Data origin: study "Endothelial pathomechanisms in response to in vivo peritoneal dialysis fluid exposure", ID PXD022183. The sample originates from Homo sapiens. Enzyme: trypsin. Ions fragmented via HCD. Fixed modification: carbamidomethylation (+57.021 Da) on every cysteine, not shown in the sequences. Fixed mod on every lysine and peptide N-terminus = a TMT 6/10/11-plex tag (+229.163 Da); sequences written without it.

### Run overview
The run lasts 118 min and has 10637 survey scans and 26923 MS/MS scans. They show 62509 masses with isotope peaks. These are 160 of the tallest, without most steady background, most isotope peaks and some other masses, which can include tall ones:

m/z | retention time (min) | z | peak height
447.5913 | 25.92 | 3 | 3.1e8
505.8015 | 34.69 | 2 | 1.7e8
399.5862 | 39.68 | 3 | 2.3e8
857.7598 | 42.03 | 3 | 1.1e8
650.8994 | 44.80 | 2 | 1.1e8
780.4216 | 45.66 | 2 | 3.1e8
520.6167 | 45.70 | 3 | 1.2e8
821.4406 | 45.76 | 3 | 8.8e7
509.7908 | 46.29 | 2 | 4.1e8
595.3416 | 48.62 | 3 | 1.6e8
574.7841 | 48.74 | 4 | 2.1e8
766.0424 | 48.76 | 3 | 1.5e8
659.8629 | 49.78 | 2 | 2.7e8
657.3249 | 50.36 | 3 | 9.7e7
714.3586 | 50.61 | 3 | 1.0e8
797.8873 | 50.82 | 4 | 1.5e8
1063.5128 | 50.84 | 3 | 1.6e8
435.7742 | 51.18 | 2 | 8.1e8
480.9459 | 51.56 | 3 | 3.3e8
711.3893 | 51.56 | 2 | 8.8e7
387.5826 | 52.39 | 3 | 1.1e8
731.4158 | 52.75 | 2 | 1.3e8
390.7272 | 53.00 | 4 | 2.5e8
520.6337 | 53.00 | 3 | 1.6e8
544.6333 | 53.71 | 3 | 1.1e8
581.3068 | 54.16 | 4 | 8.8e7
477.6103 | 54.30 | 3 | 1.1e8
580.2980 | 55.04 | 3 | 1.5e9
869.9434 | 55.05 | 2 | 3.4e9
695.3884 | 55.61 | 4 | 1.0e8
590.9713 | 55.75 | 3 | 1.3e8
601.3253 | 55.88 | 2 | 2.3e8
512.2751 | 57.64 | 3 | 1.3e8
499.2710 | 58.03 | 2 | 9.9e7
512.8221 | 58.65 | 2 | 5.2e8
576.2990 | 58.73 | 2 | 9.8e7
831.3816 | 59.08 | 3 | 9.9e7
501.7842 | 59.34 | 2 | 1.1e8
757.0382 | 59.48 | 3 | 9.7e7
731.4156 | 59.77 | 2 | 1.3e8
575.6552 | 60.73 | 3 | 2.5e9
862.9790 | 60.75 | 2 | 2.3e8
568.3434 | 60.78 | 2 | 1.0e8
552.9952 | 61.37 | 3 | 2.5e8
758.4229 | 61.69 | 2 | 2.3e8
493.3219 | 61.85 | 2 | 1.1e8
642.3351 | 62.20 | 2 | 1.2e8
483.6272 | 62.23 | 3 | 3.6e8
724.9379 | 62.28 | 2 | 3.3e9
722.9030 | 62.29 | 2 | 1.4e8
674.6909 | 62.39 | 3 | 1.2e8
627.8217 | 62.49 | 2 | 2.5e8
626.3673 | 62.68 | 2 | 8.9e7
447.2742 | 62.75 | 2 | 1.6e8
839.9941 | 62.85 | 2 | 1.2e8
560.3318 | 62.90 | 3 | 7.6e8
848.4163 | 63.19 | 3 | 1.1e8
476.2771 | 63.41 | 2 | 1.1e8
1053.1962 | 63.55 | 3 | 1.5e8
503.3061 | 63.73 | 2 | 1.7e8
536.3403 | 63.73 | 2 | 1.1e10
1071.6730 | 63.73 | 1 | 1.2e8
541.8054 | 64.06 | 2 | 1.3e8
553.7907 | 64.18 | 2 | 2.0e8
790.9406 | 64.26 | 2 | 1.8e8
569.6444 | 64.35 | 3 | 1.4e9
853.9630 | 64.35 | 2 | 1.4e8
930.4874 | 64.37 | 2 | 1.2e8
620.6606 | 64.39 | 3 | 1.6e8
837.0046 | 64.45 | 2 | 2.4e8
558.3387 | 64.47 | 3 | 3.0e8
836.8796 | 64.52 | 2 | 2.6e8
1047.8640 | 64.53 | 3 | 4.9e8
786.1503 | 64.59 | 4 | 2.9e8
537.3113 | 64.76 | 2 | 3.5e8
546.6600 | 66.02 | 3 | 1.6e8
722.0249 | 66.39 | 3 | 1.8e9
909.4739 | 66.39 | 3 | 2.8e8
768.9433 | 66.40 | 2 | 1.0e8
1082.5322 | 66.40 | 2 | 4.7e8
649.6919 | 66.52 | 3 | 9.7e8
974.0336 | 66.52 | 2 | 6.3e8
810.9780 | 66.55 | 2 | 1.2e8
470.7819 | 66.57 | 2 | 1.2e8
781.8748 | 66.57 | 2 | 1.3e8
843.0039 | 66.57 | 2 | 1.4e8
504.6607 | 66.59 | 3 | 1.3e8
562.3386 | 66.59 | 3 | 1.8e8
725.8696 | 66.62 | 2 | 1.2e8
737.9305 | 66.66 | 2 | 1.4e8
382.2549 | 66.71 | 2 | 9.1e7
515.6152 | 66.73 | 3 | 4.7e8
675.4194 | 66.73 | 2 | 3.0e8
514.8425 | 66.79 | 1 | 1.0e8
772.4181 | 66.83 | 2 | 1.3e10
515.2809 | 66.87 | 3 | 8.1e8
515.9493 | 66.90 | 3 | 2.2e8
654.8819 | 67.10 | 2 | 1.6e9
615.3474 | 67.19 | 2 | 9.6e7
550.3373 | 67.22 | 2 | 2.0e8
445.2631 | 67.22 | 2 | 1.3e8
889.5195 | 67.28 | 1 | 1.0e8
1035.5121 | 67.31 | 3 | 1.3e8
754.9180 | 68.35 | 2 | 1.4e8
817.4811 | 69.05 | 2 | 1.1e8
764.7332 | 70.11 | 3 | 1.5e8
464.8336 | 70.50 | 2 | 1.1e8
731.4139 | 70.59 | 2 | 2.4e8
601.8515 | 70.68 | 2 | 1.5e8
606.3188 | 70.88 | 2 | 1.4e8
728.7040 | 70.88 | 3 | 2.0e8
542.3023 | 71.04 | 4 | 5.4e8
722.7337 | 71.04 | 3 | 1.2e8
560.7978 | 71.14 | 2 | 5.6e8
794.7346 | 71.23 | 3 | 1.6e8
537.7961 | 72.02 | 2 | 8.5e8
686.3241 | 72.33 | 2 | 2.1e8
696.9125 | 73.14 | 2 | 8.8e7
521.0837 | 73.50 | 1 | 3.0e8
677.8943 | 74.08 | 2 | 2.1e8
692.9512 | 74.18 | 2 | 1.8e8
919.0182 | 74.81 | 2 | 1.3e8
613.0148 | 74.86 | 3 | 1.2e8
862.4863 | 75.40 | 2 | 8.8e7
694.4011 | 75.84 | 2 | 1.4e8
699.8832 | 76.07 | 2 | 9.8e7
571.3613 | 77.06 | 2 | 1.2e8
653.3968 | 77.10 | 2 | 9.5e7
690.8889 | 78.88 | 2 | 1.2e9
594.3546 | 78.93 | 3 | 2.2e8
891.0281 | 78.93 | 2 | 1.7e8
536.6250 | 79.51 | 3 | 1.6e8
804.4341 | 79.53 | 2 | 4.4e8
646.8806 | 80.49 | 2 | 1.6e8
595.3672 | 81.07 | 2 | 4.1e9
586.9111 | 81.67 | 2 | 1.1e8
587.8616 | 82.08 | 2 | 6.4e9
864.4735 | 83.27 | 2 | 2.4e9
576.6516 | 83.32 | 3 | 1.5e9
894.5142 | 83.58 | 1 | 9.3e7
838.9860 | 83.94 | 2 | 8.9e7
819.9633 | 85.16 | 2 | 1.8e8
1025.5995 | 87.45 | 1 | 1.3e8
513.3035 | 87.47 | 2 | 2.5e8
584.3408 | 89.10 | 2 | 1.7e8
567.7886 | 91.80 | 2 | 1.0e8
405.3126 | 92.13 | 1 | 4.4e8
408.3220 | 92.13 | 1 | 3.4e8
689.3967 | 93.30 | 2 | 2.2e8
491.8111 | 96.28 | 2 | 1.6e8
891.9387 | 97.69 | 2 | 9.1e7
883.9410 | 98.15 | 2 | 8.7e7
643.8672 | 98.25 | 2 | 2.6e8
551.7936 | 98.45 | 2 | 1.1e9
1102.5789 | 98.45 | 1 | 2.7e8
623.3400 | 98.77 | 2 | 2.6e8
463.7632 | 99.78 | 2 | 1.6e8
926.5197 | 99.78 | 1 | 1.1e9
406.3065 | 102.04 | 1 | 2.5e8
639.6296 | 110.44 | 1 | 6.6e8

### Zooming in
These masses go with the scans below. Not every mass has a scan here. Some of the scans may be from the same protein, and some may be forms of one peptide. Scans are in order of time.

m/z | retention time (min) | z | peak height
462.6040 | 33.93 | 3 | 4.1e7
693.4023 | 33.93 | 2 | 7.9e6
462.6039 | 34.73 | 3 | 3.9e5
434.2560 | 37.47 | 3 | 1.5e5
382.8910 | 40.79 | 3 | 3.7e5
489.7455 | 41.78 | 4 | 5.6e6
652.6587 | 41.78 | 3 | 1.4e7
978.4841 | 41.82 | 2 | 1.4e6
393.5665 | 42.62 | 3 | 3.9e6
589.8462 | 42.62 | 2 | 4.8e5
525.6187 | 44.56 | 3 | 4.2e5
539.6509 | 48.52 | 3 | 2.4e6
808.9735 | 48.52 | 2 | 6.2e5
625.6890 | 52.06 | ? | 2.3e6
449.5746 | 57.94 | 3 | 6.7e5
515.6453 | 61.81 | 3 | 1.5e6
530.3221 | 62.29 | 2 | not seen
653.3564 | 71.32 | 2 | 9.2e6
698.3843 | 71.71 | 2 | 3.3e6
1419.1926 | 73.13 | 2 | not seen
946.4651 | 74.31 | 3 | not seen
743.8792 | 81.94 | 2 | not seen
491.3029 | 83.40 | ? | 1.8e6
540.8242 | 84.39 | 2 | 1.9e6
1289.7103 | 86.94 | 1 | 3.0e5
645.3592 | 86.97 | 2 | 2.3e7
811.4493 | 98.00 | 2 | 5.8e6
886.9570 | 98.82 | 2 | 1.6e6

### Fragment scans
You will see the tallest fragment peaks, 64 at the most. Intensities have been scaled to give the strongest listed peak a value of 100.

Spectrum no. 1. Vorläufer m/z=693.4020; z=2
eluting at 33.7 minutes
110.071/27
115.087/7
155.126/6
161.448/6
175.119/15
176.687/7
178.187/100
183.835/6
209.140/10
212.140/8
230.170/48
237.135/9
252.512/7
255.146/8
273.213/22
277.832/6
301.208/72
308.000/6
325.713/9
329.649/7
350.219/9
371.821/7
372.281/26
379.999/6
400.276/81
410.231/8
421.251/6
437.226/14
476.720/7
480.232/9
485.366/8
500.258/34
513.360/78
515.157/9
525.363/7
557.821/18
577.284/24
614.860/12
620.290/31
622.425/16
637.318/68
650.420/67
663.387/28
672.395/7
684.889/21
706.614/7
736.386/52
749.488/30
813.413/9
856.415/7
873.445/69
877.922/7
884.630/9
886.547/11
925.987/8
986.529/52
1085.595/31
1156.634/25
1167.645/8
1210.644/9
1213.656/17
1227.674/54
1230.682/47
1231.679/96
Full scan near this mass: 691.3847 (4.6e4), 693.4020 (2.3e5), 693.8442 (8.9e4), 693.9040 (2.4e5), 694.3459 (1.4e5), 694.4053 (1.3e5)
Sequence: AVLHVHGGGGPR [very strong]
Protein: Basement membrane-specific heparan sulfate proteoglycan core protein (HSPG2, P98160)
Matched peaks: H immonium at 110.07 | y1 at 175.12 | int(HV-CO) at 209.14 | cleaved tag at 230.17 | int(HV) at 237.14 | y2-NH3 at 255.15 | a1 at 273.21 | b1 at 301.21 | int(VLH) at 350.22 | a2 at 372.28 | b2 at 400.28 | y9(2+) at 437.23 | a3 at 485.37 | y6 at 500.26 | b3 at 513.36 | b10(2+) at 557.82 | y7-NH3 at 620.29 | a4 at 622.43 | y7 at 637.32 | b4 at 650.42 | precursor-NH3(2+) at 684.89 | y8 at 736.39 | b5 at 749.49 | y9-NH3 at 856.42 | y9 at 873.45 | b6 at 886.55 | y10 at 986.53 | y11 at 1085.60

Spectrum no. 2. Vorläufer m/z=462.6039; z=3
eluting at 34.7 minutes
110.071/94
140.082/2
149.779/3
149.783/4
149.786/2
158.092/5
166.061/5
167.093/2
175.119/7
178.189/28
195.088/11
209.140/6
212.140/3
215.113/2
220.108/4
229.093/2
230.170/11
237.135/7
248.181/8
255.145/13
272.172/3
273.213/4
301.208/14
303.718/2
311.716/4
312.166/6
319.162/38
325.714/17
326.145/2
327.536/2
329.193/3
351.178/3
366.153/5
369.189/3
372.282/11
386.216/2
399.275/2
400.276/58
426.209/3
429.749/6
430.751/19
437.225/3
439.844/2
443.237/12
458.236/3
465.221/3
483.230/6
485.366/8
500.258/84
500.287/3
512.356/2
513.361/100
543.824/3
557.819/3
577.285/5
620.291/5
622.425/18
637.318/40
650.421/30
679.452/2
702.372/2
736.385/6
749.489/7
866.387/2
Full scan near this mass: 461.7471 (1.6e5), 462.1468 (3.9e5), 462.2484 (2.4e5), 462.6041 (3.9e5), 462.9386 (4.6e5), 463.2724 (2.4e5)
The same neutral mass as scan 1, in a different charge state. Shared peaks include that scan's b4, b5, b10(2+), y1, y6, y7, y8 and y9(2+).
Sequence: AVLHVHGGGGPR [very strong]
Protein: Basement membrane-specific heparan sulfate proteoglycan core protein (HSPG2, P98160)
Matched peaks: H immonium at 110.07 | y1-NH3 at 158.09 | int(HG-CO) at 167.09 | y1 at 175.12 | int(HG) at 195.09 | int(HV-CO) at 209.14 | int(GGGG) at 229.09 | cleaved tag at 230.17 | int(HV) at 237.14 | y2-NH3 at 255.15 | y2 at 272.17 | a1 at 273.21 | b1 at 301.21 | y3-NH3 at 312.17 | y7(2+) at 319.16 | b4(2+) at 325.71 | y3 at 329.19 | int(VHGG) at 351.18 | y4-NH3 at 369.19 | a2 at 372.28 | y4 at 386.22 | b2 at 400.28 | y5-NH3 at 426.21 | y9(2+) at 437.23 | y5 at 443.24 | y6-NH3 at 483.23 | a3 at 485.37 | y6 at 500.26 | b3 at 513.36 | b10(2+) at 557.82 | y7-NH3 at 620.29 | a4 at 622.43 | y7 at 637.32 | b4 at 650.42 | y8 at 736.39 | b5 at 749.49

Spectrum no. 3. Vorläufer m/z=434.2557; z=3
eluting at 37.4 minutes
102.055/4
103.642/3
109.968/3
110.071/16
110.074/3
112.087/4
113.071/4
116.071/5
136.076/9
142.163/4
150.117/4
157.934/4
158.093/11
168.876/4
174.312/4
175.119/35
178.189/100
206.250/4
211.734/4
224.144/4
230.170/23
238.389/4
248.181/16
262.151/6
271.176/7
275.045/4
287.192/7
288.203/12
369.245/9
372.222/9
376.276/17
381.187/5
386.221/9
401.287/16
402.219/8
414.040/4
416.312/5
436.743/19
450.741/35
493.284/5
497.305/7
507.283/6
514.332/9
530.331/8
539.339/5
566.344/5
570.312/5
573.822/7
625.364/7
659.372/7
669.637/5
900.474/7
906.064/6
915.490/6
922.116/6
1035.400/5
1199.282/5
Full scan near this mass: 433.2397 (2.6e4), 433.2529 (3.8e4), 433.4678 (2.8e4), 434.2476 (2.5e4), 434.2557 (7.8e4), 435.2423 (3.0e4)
Sequence: RQQEEILR [very strong]
Protein: GRB10-interacting GYF protein 2 (GIGYF2, Q6Y7W6)
Matched peaks: E immonium at 102.06 | R-NH3 immonium at 112.09 | y1-NH3 at 158.09 | y1 at 175.12 | cleaved tag at 230.17 | y2-NH3 at 271.18 | y2 at 288.20 | b4(2+) at 386.22 | y3 at 401.29 | b5(2+) at 450.74 | b2-NH3 at 497.31 | b6(2+) at 507.28 | b2 at 514.33 | y4 at 530.33 | b3-NH3 at 625.36 | y5 at 659.37 | b5 at 900.47 | y7 at 915.49

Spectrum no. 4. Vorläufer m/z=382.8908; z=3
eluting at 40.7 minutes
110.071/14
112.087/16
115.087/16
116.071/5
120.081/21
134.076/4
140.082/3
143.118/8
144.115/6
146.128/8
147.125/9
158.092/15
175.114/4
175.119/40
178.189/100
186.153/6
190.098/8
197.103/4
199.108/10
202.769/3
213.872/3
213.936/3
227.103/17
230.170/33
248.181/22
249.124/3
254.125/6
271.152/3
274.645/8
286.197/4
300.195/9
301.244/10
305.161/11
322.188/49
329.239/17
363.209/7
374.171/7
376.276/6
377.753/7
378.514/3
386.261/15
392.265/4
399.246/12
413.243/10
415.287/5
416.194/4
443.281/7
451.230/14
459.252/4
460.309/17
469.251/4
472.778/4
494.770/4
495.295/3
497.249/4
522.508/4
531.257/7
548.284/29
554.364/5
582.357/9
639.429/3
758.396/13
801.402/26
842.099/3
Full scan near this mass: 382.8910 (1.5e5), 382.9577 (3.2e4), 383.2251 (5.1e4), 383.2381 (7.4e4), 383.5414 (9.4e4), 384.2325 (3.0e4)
Sequence: VGGRPEFR [very strong]
Protein: Basement membrane-specific heparan sulfate proteoglycan core protein (HSPG2, P98160)
Matched peaks: R-NH3 immonium at 112.09 | F immonium at 120.08 | y1-NH3 at 158.09 | y1 at 175.12 | int(PE-CO) at 199.11 | int(PE) at 227.10 | cleaved tag at 230.17 | int(GGR) at 271.15 | y4(2+) at 274.65 | b4(2+) at 300.20 | a1 at 301.24 | y2-NH3 at 305.16 | y2 at 322.19 | b1 at 329.24 | int(PEF) at 374.17 | b2 at 386.26 | b6(2+) at 413.24 | a3 at 415.29 | b3 at 443.28 | y3 at 451.23 | y4-NH3 at 531.26 | y4 at 548.28 | b4-NH3 at 582.36 | y7-NH3 at 801.40

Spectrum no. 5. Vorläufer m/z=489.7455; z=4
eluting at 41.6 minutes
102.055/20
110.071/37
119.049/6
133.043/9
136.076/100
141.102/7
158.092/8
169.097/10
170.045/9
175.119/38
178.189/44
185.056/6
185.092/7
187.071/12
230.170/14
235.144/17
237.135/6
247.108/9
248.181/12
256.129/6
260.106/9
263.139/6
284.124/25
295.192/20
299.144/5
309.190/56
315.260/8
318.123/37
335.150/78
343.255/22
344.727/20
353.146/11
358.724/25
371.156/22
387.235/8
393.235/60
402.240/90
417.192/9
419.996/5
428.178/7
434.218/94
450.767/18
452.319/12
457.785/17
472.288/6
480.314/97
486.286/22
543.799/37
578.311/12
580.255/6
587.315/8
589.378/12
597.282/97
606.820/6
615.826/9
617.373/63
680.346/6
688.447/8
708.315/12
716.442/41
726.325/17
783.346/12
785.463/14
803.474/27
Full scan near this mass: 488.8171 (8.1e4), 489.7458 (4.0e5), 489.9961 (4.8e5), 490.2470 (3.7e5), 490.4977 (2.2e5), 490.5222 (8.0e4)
Sequence: LHHVSPADSGEYVCR [very strong]
Protein: Basement membrane-specific heparan sulfate proteoglycan core protein (HSPG2, P98160)
Matched peaks: E immonium at 102.06 | H immonium at 110.07 | C(cam) immonium at 133.04 | Y immonium at 136.08 | int(PA-CO) at 141.10 | y1-NH3 at 158.09 | int(PA) at 169.10 | y1 at 175.12 | int(SP) at 185.09 | int(AD) at 187.07 | cleaved tag at 230.17 | int(YV-CO) at 235.14 | int(HV) at 237.14 | int(SPA) at 256.13 | int(VC) at 260.11 | int(YV) at 263.14 | int(PAD) at 284.12 | y4(2+) at 299.14 | b3(2+) at 309.19 | a1 at 315.26 | y2-NH3 at 318.12 | y2 at 335.15 | b1 at 343.26 | b4(2+) at 358.72 | int(SPAD) at 371.16 | b5-H2O(2+) at 393.24 | b5(2+) at 402.24 | y3-NH3 at 417.19 | int(PADSG) at 428.18 | y3 at 434.22 | b6(2+) at 450.77 | a2 at 452.32 | b2 at 480.31 | b7(2+) at 486.29 | b8(2+) at 543.80 | b9-H2O(2+) at 578.31 | y4-NH3 at 580.26 | b9(2+) at 587.32 | a3 at 589.38 | y4 at 597.28 | b10-H2O(2+) at 606.82 | b10(2+) at 615.83 | b3 at 617.37 | b11(2+) at 680.35 | a4 at 688.45 | y5-H2O at 708.32 | b4 at 716.44 | y5 at 726.33 | y6 at 783.35 | b5-H2O at 785.46 | b5 at 803.47

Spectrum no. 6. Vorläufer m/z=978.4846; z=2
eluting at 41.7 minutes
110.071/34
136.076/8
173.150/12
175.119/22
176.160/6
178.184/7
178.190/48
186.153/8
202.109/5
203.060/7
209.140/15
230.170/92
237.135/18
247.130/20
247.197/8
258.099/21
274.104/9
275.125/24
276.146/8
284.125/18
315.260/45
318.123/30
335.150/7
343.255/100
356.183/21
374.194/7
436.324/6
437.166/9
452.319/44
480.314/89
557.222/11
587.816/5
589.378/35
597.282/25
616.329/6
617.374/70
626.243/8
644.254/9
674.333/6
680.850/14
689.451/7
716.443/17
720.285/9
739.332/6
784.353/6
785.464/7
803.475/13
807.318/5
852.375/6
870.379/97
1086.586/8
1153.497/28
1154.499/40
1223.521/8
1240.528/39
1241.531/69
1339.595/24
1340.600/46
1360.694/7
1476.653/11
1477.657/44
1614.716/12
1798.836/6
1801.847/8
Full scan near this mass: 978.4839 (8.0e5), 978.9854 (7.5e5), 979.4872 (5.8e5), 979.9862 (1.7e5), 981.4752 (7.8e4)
The same neutral mass as scan 5, at another charge and at about the same time. Shared peaks include scan 5's b1, b2, b3, b4, b5, y1, y2 and y4.
Sequence: LHHVSPADSGEYVCR [very strong]
Protein: Basement membrane-specific heparan sulfate proteoglycan core protein (HSPG2, P98160)
Matched peaks: H immonium at 110.07 | Y immonium at 136.08 | y1 at 175.12 | int(HV-CO) at 209.14 | cleaved tag at 230.17 | int(HV) at 237.14 | int(HH-CO) at 247.13 | int(ADS) at 274.10 | int(HH) at 275.13 | int(PAD) at 284.13 | a1 at 315.26 | y2-NH3 at 318.12 | y2 at 335.15 | b1 at 343.26 | int(HHV) at 374.19 | int(SGEY) at 437.17 | a2 at 452.32 | b2 at 480.31 | int(PADSGE) at 557.22 | a3 at 589.38 | y4 at 597.28 | b3 at 617.37 | b4 at 716.44 | b5-H2O at 785.46 | b5 at 803.48 | y7-H2O at 852.38 | y7 at 870.38 | b8 at 1086.59 | y10 at 1153.50 | y10 iso1 at 1154.50 | y11 at 1240.53 | y12 at 1339.60 | y13 at 1476.65

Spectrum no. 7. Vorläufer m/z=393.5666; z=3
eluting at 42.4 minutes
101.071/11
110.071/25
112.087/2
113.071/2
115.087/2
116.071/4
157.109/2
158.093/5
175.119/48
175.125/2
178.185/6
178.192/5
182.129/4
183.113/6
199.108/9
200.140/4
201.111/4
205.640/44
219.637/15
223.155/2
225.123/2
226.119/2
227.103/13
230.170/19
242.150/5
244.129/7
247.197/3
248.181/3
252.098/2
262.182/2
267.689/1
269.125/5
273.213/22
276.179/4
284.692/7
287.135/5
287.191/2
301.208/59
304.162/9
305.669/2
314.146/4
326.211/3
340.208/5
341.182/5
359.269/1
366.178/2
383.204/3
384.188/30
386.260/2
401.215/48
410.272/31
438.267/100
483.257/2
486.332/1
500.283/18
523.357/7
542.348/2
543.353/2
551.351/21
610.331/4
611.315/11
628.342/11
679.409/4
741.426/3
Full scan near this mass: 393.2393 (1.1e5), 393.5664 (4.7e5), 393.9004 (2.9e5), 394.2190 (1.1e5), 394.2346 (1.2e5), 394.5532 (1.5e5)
Sequence: AHLQVPER [very strong]
Protein: Basement membrane-specific heparan sulfate proteoglycan core protein (HSPG2, P98160)
Matched peaks: Q immonium at 101.07 | H immonium at 110.07 | R-NH3 immonium at 112.09 | y1-H2O at 157.11 | y1-NH3 at 158.09 | y1 at 175.12 | int(PE-CO) at 199.11 | y3(2+) at 201.11 | b2(2+) at 219.64 | int(PE) at 227.10 | cleaved tag at 230.17 | int(LQ) at 242.15 | a1 at 273.21 | b3(2+) at 276.18 | y2-NH3 at 287.14 | b1 at 301.21 | y2 at 304.16 | y5-H2O(2+) at 305.67 | b4(2+) at 340.21 | y3-H2O at 383.20 | y3-NH3 at 384.19 | y3 at 401.22 | a2 at 410.27 | b2 at 438.27 | y4-NH3 at 483.26 | y4 at 500.28 | a3 at 523.36 | b3 at 551.35 | y5-H2O at 610.33 | y5-NH3 at 611.32 | y5 at 628.34 | b4 at 679.41 | y6 at 741.43

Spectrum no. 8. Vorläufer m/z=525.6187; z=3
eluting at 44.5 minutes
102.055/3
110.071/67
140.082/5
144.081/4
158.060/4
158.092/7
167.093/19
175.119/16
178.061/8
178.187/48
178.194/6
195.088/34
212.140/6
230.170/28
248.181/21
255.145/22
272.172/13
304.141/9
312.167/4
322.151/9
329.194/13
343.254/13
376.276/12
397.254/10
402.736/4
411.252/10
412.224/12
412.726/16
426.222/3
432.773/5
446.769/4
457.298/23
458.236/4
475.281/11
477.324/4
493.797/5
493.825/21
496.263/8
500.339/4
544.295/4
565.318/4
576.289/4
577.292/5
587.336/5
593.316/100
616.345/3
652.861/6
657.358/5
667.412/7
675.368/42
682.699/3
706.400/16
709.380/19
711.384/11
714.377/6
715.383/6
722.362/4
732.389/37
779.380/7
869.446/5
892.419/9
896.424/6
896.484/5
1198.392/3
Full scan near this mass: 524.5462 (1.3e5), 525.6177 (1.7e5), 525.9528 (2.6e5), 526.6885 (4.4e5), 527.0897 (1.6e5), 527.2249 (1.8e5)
Sequence: LNW[Dioxidation]GHIPSHPR [strong]
Protein: Basement membrane-specific heparan sulfate proteoglycan core protein (HSPG2, P98160)
Matched peaks: H immonium at 110.07 | y1-NH3 at 158.09 | int(GH-CO) at 167.09 | y1 at 175.12 | int(GH) at 195.09 | cleaved tag at 230.17 | y2-NH3 at 255.15 | y2 at 272.17 | int(PSH-H2O) at 304.14 | int(PSH) at 322.15 | b1 at 343.25 | b5-H2O(2+) at 426.22 | b2 at 457.30 | y4 at 496.26 | y5-NH3 at 576.29 | y5 at 593.32 | b3-H2O at 657.36 | b3 at 675.37 | y6 at 706.40 | b4-H2O at 714.38 | b4 at 732.39 | b5 at 869.45

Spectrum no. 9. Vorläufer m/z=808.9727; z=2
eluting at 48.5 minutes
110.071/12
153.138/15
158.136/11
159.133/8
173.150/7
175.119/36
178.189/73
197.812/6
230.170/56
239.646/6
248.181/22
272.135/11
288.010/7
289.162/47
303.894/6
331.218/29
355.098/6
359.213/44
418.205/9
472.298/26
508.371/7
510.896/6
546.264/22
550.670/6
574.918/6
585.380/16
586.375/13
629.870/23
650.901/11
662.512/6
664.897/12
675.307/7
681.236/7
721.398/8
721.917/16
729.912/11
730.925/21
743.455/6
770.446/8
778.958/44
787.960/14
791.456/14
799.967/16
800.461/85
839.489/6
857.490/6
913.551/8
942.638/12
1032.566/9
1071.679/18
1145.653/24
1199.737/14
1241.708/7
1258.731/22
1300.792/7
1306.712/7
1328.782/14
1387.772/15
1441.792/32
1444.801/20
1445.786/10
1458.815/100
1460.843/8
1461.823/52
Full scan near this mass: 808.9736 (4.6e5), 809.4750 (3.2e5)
Sequence: EILKEQENR [very strong]
Protein: Parkinson disease protein 7 (PARK7, Q99497)
Matched peaks: y1 at 175.12 | cleaved tag at 230.17 | y2-NH3 at 272.14 | y2 at 289.16 | a1 at 331.22 | b1 at 359.21 | y3 at 418.21 | b2 at 472.30 | y4 at 546.26 | b3 at 585.38 | y8(2+) at 629.87 | b7(2+) at 664.90 | y5 at 675.31 | b8(2+) at 721.92 | precursor-H2O(2+) at 799.97 | precursor-NH3(2+) at 800.46 | b4 at 942.64 | y6 at 1032.57 | b5 at 1071.68 | y7 at 1145.65 | b6 at 1199.74 | y8-NH3 at 1241.71 | y8 at 1258.73 | a7 at 1300.79 | b7 at 1328.78

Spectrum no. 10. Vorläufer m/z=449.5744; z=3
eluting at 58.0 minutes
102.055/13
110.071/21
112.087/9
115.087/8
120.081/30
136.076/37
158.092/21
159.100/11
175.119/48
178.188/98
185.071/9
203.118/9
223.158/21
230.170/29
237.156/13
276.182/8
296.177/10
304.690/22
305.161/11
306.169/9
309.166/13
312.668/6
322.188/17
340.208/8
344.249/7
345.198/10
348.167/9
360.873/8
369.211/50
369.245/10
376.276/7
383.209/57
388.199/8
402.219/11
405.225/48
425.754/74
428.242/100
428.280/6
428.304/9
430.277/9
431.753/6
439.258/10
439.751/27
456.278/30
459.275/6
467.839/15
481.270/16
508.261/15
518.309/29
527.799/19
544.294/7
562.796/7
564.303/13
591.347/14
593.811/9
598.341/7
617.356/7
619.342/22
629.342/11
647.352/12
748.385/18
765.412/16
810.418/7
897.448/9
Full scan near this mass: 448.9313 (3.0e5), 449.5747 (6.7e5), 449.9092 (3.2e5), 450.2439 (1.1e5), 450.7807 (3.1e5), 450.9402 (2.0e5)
Sequence: RSYEIM[Oxidation]FR [very strong]
Protein: Basement membrane-specific heparan sulfate proteoglycan core protein (HSPG2, P98160)
Matched peaks: E immonium at 102.06 | R-NH3 immonium at 112.09 | F immonium at 120.08 | Y immonium at 136.08 | y1-NH3 at 158.09 | y1 at 175.12 | cleaved tag at 230.17 | b2(2+) at 237.16 | y2-NH3 at 305.16 | y2 at 322.19 | b4(2+) at 383.21 | y3-CH4SO at 405.23 | precursor-CH4SO(3+) at 428.24 | b5(2+) at 439.75 | b2-NH3 at 456.28 | y4-CH4SO at 518.31 | b3-NH3 at 619.34 | y5-CH4SO at 647.35 | b4-NH3 at 748.39 | b4 at 765.41 | y6-CH4SO at 810.42 | y7-CH4SO at 897.45

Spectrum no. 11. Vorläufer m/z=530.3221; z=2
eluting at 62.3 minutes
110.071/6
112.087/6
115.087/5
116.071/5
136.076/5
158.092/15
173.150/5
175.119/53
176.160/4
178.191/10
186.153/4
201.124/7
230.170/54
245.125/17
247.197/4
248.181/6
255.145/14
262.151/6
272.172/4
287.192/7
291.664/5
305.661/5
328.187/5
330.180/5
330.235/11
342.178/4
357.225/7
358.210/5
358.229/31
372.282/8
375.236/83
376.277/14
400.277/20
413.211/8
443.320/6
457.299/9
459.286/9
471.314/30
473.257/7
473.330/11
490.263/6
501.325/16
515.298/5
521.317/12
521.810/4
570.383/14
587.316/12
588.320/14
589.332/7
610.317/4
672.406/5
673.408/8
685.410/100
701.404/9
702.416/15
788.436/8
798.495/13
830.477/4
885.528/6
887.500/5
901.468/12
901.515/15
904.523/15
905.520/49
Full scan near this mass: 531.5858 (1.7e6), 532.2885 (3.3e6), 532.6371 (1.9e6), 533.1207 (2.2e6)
Sequence: QLVDLSR [very strong]
Protein: Basement membrane-specific heparan sulfate proteoglycan core protein (HSPG2, P98160)
Matched peaks: R-NH3 immonium at 112.09 | y1-NH3 at 158.09 | y1 at 175.12 | int(LS) at 201.12 | cleaved tag at 230.17 | y2-NH3 at 245.13 | y2 at 262.15 | int(LVD) at 328.19 | a1 at 330.24 | y3-H2O at 357.23 | y3-NH3 at 358.21 | b1 at 358.23 | y3 at 375.24 | a2 at 443.32 | b2 at 471.31 | y4 at 490.26 | precursor-H2O(2+) at 521.32 | precursor-NH3(2+) at 521.81 | b3 at 570.38 | y5 at 589.33 | b4 at 685.41 | y6 at 702.42 | b5 at 798.50 | b6 at 885.53

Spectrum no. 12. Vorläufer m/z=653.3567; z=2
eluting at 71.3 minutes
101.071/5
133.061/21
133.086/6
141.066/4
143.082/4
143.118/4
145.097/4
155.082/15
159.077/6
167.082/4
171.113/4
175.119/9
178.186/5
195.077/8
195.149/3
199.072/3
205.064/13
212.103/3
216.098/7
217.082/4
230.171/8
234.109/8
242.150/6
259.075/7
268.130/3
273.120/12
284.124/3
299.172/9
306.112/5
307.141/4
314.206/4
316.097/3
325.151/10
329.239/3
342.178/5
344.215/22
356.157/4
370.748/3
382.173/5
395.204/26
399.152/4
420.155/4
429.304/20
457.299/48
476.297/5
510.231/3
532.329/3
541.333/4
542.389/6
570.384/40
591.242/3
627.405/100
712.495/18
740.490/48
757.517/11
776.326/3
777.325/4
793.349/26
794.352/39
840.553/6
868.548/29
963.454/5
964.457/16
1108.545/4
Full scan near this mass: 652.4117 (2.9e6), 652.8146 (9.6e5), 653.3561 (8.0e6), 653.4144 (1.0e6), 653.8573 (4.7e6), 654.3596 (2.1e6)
Sequence: NIIGLQM[Oxidation]GTN [very strong]
Protein: Calponin-1 (CNN1, P51911)
Matched peaks: Q immonium at 101.07 | y1 at 133.06 | int(GT-H2O) at 141.07 | int(IG-CO) at 143.12 | int(GT) at 159.08 | int(IG) at 171.11 | int(M[Oxidation]G) at 205.06 | y2-H2O at 216.10 | y2-NH3 at 217.08 | cleaved tag at 230.17 | y2 at 234.11 | int(LQ) at 242.15 | y3-H2O at 273.12 | int(GLQ) at 299.17 | int(M[Oxidation]GT) at 306.11 | b1 at 344.22 | y4-H2O at 420.16 | a2 at 429.30 | b2 at 457.30 | a3 at 542.39 | b3 at 570.38 | b4 at 627.41 | a5 at 712.50 | b5 at 740.49 | a6 at 840.55 | b6 at 868.55

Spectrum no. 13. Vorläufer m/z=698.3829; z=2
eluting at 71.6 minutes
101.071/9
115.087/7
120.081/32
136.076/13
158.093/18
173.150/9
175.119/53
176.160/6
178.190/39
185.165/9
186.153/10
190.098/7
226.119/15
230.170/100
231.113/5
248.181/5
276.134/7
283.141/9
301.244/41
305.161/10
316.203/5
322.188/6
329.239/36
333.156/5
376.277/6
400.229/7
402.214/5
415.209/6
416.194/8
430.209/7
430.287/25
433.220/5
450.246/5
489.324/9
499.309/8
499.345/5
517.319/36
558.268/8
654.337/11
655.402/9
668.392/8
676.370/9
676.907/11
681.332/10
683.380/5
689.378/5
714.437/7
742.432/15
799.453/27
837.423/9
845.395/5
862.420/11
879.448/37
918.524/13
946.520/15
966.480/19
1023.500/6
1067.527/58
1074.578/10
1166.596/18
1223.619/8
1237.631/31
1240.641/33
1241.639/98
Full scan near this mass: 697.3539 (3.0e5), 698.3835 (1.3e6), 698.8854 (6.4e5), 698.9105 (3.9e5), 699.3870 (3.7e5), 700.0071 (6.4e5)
Sequence: VTSPQGFQFR [very strong]
Protein: Basement membrane-specific heparan sulfate proteoglycan core protein (HSPG2, P98160)
Matched peaks: Q immonium at 101.07 | F immonium at 120.08 | y1-NH3 at 158.09 | y1 at 175.12 | int(PQ) at 226.12 | cleaved tag at 230.17 | int(FQ) at 276.13 | int(PQG) at 283.14 | a1 at 301.24 | y2-NH3 at 305.16 | y2 at 322.19 | b1 at 329.24 | int(QGF) at 333.16 | int(PQGF) at 430.21 | b2 at 430.29 | y3-NH3 at 433.22 | y3 at 450.25 | a3 at 489.32 | b3-H2O at 499.31 | b3 at 517.32 | int(PQGFQ) at 558.27 | y5 at 654.34 | precursor-H2O(2+) at 689.38 | a5 at 714.44 | b5 at 742.43 | b6 at 799.45 | y7-NH3 at 862.42 | y7 at 879.45 | a7 at 918.52 | b7 at 946.52 | y8 at 966.48 | y9 at 1067.53 | b8 at 1074.58

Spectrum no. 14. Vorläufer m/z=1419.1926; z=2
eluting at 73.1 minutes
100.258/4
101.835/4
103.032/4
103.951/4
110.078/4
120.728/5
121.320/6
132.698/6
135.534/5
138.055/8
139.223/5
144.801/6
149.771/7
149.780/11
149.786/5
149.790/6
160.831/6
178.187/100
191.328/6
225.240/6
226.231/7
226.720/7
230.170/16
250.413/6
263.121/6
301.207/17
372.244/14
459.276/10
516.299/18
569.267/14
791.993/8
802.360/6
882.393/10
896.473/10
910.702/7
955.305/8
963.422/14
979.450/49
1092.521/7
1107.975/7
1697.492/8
Sequence: AASGPGPEQEASFTVTVPPSEGSSYR [strong]
Protein: Basement membrane-specific heparan sulfate proteoglycan core protein (HSPG2, P98160)
Matched peaks: cleaved tag at 230.17 | b1 at 301.21 | b2 at 372.24 | b3 at 459.28 | b4 at 516.30 | y5 at 569.27 | y8 at 882.39 | b8 at 896.47 | y9 at 979.45

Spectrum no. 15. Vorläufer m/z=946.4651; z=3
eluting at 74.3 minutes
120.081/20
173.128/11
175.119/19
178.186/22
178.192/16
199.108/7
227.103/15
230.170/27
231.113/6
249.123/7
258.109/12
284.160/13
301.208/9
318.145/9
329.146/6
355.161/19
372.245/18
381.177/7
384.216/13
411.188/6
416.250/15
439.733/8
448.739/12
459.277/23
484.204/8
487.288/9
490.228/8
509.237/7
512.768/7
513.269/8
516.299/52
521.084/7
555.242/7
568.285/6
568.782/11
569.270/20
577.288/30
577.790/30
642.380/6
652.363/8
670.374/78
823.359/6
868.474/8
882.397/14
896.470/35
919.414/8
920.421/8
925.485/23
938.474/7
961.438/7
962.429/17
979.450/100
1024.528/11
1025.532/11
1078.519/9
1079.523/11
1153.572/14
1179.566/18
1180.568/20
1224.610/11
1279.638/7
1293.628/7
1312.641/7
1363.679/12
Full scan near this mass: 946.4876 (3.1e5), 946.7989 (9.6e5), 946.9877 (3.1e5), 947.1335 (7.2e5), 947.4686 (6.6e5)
The same neutral mass as scan 14, at another charge. The peaks in common include that scan's b1, b2, b3, b4, b8, y5, y8 and y9.
Sequence: AASGPGPEQEASFTVTVPPSEGSSYR [very strong]
Protein: Basement membrane-specific heparan sulfate proteoglycan core protein (HSPG2, P98160)
Matched peaks: F immonium at 120.08 | y1 at 175.12 | int(PE-CO) at 199.11 | int(PE) at 227.10 | cleaved tag at 230.17 | int(FT-H2O) at 231.11 | int(FT) at 249.12 | int(EQ) at 258.11 | b1 at 301.21 | int(QEA) at 329.15 | int(PEQ) at 355.16 | b2 at 372.25 | int(PGPE) at 381.18 | int(PPSE) at 411.19 | b3 at 459.28 | int(PEQE) at 484.20 | y9(2+) at 490.23 | int(PGPEQ) at 509.24 | b4 at 516.30 | int(PEQEA) at 555.24 | y5 at 569.27 | a6 at 642.38 | b6-H2O at 652.36 | b6 at 670.37 | a8 at 868.47 | y8 at 882.40 | b8 at 896.47 | y9-H2O at 961.44 | y9-NH3 at 962.43 | y9 at 979.45 | b9 at 1024.53 | b9 iso1 at 1025.53 | y10 at 1078.52 | y10 iso1 at 1079.52 | b10 at 1153.57 | y11 at 1179.57 | y11 iso1 at 1180.57 | b11 at 1224.61 | b12-H2O at 1293.63

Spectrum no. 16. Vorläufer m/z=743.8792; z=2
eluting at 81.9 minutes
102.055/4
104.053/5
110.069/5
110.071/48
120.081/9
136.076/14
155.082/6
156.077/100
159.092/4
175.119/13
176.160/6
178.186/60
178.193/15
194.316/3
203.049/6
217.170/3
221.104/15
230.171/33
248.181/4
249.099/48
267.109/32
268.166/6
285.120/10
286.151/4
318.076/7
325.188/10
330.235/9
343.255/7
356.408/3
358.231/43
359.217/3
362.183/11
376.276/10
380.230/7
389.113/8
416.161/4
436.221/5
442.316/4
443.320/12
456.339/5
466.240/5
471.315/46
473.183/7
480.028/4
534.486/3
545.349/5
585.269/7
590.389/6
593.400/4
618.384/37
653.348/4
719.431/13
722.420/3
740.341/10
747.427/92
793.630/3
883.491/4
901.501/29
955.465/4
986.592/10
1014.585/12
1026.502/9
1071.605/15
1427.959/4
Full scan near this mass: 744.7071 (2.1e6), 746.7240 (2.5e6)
Sequence: QIFEPGLGMEH [very strong]
Protein: Calponin-1 (CNN1, P51911)
Matched peaks: E immonium at 102.06 | M immonium at 104.05 | H immonium at 110.07 | F immonium at 120.08 | int(PG) at 155.08 | y1 at 156.08 | cleaved tag at 230.17 | y2-H2O at 267.11 | int(PGL) at 268.17 | y2 at 285.12 | int(PGLG) at 325.19 | a1 at 330.24 | b1 at 358.23 | y3 at 416.16 | a2 at 443.32 | b2 at 471.32 | y4 at 473.18 | int(PGLGME) at 585.27 | a3 at 590.39 | b3 at 618.38 | a4 at 719.43 | y7 at 740.34 | b4 at 747.43 | b6-H2O at 883.49 | b6 at 901.50 | a7 at 986.59 | b7 at 1014.59 | b8 at 1071.61

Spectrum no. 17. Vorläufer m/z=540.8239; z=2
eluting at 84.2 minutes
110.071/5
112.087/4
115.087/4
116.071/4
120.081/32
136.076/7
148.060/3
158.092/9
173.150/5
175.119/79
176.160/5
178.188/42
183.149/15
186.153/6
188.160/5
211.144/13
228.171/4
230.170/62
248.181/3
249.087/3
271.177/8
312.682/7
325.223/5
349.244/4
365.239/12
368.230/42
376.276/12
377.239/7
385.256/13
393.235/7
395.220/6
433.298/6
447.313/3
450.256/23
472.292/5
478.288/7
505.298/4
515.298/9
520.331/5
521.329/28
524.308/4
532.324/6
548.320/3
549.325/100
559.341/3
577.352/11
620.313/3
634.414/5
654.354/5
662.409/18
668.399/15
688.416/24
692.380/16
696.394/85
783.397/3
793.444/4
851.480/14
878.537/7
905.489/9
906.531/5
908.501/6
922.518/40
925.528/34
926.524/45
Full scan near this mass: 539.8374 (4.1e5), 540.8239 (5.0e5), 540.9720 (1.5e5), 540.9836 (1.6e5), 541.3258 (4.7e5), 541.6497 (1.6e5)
Sequence: YGVFPLR [strong]
Protein: DNA topoisomerase 2-beta (TOP2B, Q02880) (or a close relative)
Matched peaks: R-NH3 immonium at 112.09 | F immonium at 120.08 | Y immonium at 136.08 | y1-NH3 at 158.09 | y1 at 175.12 | int(PL-CO) at 183.15 | int(PL) at 211.14 | cleaved tag at 230.17 | y2-NH3 at 271.18 | a1 at 365.24 | y3-NH3 at 368.23 | y3 at 385.26 | b1 at 393.24 | b2 at 450.26 | y4-NH3 at 515.30 | a3 at 521.33 | y4 at 532.32 | b3 at 549.33 | a4 at 668.40 | y6 at 688.42 | b4 at 696.39 | b5 at 793.44 | a6 at 878.54 | b6 at 906.53

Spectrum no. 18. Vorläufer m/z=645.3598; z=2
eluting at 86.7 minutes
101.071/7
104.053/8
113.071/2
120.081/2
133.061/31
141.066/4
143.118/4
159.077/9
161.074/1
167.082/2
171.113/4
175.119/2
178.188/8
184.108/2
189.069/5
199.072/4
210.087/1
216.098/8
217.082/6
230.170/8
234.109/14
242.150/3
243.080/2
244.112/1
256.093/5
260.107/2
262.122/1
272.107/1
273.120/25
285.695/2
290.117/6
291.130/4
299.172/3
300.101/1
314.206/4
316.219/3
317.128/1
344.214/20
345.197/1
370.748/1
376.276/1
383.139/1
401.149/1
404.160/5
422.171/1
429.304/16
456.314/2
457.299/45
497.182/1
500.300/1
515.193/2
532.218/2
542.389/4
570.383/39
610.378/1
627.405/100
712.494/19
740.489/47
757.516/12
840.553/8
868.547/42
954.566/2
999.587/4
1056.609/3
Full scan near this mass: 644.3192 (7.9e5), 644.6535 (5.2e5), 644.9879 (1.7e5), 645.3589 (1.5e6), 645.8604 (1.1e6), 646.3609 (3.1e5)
Against scan 12, the neutral mass is about 15.99 Da lighter. Recurring here: scan 12's b1, b2, b3, b4, b5, b6, y1 and y2.
Sequence: NIIGLQMGTN [very strong]
Protein: Calponin-1 (CNN1, P51911)
Matched peaks: Q immonium at 101.07 | M immonium at 104.05 | y1 at 133.06 | int(GT-H2O) at 141.07 | int(IG-CO) at 143.12 | int(GT) at 159.08 | int(MG-CO) at 161.07 | int(IG) at 171.11 | int(MG) at 189.07 | y2-H2O at 216.10 | y2-NH3 at 217.08 | cleaved tag at 230.17 | y2 at 234.11 | int(LQ) at 242.15 | int(QM) at 260.11 | int(MGT-H2O) at 272.11 | y3-H2O at 273.12 | int(MGT) at 290.12 | y3 at 291.13 | int(GLQ) at 299.17 | a1 at 316.22 | int(QMG) at 317.13 | b1 at 344.21 | y4-H2O at 404.16 | y4 at 422.17 | a2 at 429.30 | b2 at 457.30 | y5-H2O at 532.22 | a3 at 542.39 | b3 at 570.38 | b4-NH3 at 610.38 | b4 at 627.41 | a5 at 712.49 | b5 at 740.49 | a6 at 840.55 | b6 at 868.55 | b7 at 999.59 | b8 at 1056.61

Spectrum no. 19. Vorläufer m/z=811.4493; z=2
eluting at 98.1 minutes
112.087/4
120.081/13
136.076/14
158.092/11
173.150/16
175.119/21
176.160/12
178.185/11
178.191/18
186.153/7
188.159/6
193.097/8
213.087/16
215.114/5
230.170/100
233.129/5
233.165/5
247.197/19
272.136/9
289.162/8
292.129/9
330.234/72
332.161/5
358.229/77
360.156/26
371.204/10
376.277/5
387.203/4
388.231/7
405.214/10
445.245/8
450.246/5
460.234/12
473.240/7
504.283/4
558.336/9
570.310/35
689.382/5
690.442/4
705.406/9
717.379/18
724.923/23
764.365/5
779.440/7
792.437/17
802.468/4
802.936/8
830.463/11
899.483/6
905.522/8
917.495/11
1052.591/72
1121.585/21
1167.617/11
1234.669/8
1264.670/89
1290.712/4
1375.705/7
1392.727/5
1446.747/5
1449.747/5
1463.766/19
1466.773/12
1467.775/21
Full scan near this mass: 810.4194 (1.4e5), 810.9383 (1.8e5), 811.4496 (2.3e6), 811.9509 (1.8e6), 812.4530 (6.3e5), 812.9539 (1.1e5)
Sequence: QPDFISFGLVGGR [very strong]
Protein: Basement membrane-specific heparan sulfate proteoglycan core protein (HSPG2, P98160)
Matched peaks: R-NH3 immonium at 112.09 | F immonium at 120.08 | y1-NH3 at 158.09 | y1 at 175.12 | int(PD) at 213.09 | y2-NH3 at 215.11 | cleaved tag at 230.17 | y3-NH3 at 272.14 | y3 at 289.16 | int(SFG) at 292.13 | a1 at 330.23 | b1 at 358.23 | int(PDF) at 360.16 | y4-NH3 at 371.20 | y4 at 388.23 | int(ISFG) at 405.21 | int(PDFI) at 473.24 | y6 at 558.34 | b3 at 570.31 | a4 at 689.38 | y7 at 705.41 | b4 at 717.38 | y8 at 792.44 | a5 at 802.47 | precursor-NH3(2+) at 802.94 | b5 at 830.46 | b6-H2O at 899.48 | y9 at 905.52 | b6 at 917.50 | y10 at 1052.59 | b8 at 1121.59 | y11 at 1167.62 | b9 at 1234.67 | y12 at 1264.67

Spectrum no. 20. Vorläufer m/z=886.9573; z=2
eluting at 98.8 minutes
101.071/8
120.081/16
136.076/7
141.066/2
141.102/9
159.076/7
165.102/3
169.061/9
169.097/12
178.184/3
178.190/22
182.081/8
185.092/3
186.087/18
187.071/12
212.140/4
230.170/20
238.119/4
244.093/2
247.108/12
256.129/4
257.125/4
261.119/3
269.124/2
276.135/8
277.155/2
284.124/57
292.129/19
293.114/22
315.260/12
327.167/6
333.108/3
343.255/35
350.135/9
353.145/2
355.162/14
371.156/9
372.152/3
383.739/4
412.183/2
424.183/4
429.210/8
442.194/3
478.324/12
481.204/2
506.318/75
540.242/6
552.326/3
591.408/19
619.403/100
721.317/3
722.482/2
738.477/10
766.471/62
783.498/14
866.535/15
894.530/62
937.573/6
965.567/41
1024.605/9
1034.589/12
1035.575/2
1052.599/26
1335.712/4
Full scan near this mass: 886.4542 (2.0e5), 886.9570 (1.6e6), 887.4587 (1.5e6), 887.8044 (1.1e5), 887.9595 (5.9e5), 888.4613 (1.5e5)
Sequence: LYIFQASPADAGQY [very strong]
Protein: Basement membrane-specific heparan sulfate proteoglycan core protein (HSPG2, P98160)
Matched peaks: Q immonium at 101.07 | F immonium at 120.08 | Y immonium at 136.08 | int(AS-H2O) at 141.07 | int(PA-CO) at 141.10 | int(AS) at 159.08 | int(PA) at 169.10 | y1 at 182.08 | int(SP) at 185.09 | int(GQ) at 186.09 | int(AD) at 187.07 | cleaved tag at 230.17 | int(ASP-H2O) at 238.12 | int(DAG) at 244.09 | int(ASP) at 256.13 | int(AGQ) at 257.13 | int(FQ) at 276.14 | int(YI) at 277.16 | int(PAD) at 284.12 | y2-H2O at 292.13 | y2-NH3 at 293.11 | a1 at 315.26 | int(ASPA) at 327.17 | b1 at 343.26 | y3-NH3 at 350.14 | int(PADA) at 355.16 | int(SPAD) at 371.16 | int(DAGQ) at 372.15 | int(PADAG) at 412.18 | a2 at 478.32 | b2 at 506.32 | int(PADAGQ) at 540.24 | a3 at 591.41 | b3 at 619.40 | y7 at 721.32 | a4 at 738.48 | b4 at 766.47 | a5 at 866.54 | b5 at 894.53 | a6 at 937.57 | b6 at 965.57 | a7 at 1024.61 | b7-H2O at 1034.59 | b7-NH3 at 1035.58 | b7 at 1052.60 | b10 at 1335.71

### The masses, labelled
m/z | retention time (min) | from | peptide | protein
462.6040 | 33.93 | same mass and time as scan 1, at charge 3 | AVLHVHGGGGPR | HSPG2
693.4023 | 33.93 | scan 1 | AVLHVHGGGGPR | HSPG2
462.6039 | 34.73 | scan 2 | AVLHVHGGGGPR | HSPG2
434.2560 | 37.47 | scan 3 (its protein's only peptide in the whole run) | RQQEEILR | GIGYF2 (rests on one peptide)
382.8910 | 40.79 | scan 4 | VGGRPEFR | HSPG2
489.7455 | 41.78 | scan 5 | LHHVSPADSGEYVCR | HSPG2
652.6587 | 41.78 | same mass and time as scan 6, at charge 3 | LHHVSPADSGEYVCR | HSPG2
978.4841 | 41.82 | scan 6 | LHHVSPADSGEYVCR | HSPG2
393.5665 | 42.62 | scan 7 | AHLQVPER | HSPG2
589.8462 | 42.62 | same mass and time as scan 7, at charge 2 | AHLQVPER | HSPG2
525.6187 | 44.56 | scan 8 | LNW[Dioxidation]GHIPSHPR | HSPG2
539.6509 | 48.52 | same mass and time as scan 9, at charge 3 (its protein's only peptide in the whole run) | EILKEQENR | PARK7 (rests on one peptide)
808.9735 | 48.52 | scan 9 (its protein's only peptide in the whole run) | EILKEQENR | PARK7 (rests on one peptide)
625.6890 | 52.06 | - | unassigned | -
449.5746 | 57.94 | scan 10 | RSYEIM[Oxidation]FR | HSPG2
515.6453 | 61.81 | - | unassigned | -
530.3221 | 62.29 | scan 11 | QLVDLSR | HSPG2
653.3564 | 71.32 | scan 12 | NIIGLQM[Oxidation]GTN | CNN1
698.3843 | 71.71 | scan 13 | VTSPQGFQFR | HSPG2
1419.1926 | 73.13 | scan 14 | AASGPGPEQEASFTVTVPPSEGSSYR | HSPG2
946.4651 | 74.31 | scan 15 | AASGPGPEQEASFTVTVPPSEGSSYR | HSPG2
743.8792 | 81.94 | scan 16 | QIFEPGLGMEH | CNN1
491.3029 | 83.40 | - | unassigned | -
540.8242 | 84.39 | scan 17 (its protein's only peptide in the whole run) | YGVFPLR | TOP2B (or a close relative) (rests on one peptide)
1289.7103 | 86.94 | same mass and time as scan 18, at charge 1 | NIIGLQMGTN | CNN1
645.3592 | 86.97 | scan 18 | NIIGLQMGTN | CNN1
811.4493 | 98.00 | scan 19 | QPDFISFGLVGGR | HSPG2
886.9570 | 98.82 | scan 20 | LYIFQASPADAGQY | HSPG2

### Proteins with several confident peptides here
- Scans 1, 2, 4, 5, 6, 7, 8, 10, 11, 13, 14, 15, 19 and 20: 11 peptides of Basement membrane-specific heparan sulfate proteoglycan core protein (HSPG2, P98160). These scans cover residues 178-187, 442-452, 581-587, 1457-1464, 1946-1957, 2296-2309, 2780-2794, 2993-3018, 3654-3661 and 3720-3736 of its 4391 residues.
- Scans 12, 16 and 18: 2 peptides of Calponin-1 (CNN1, P51911). These scans cover residues 162-171 and 227-237 of its 297 residues.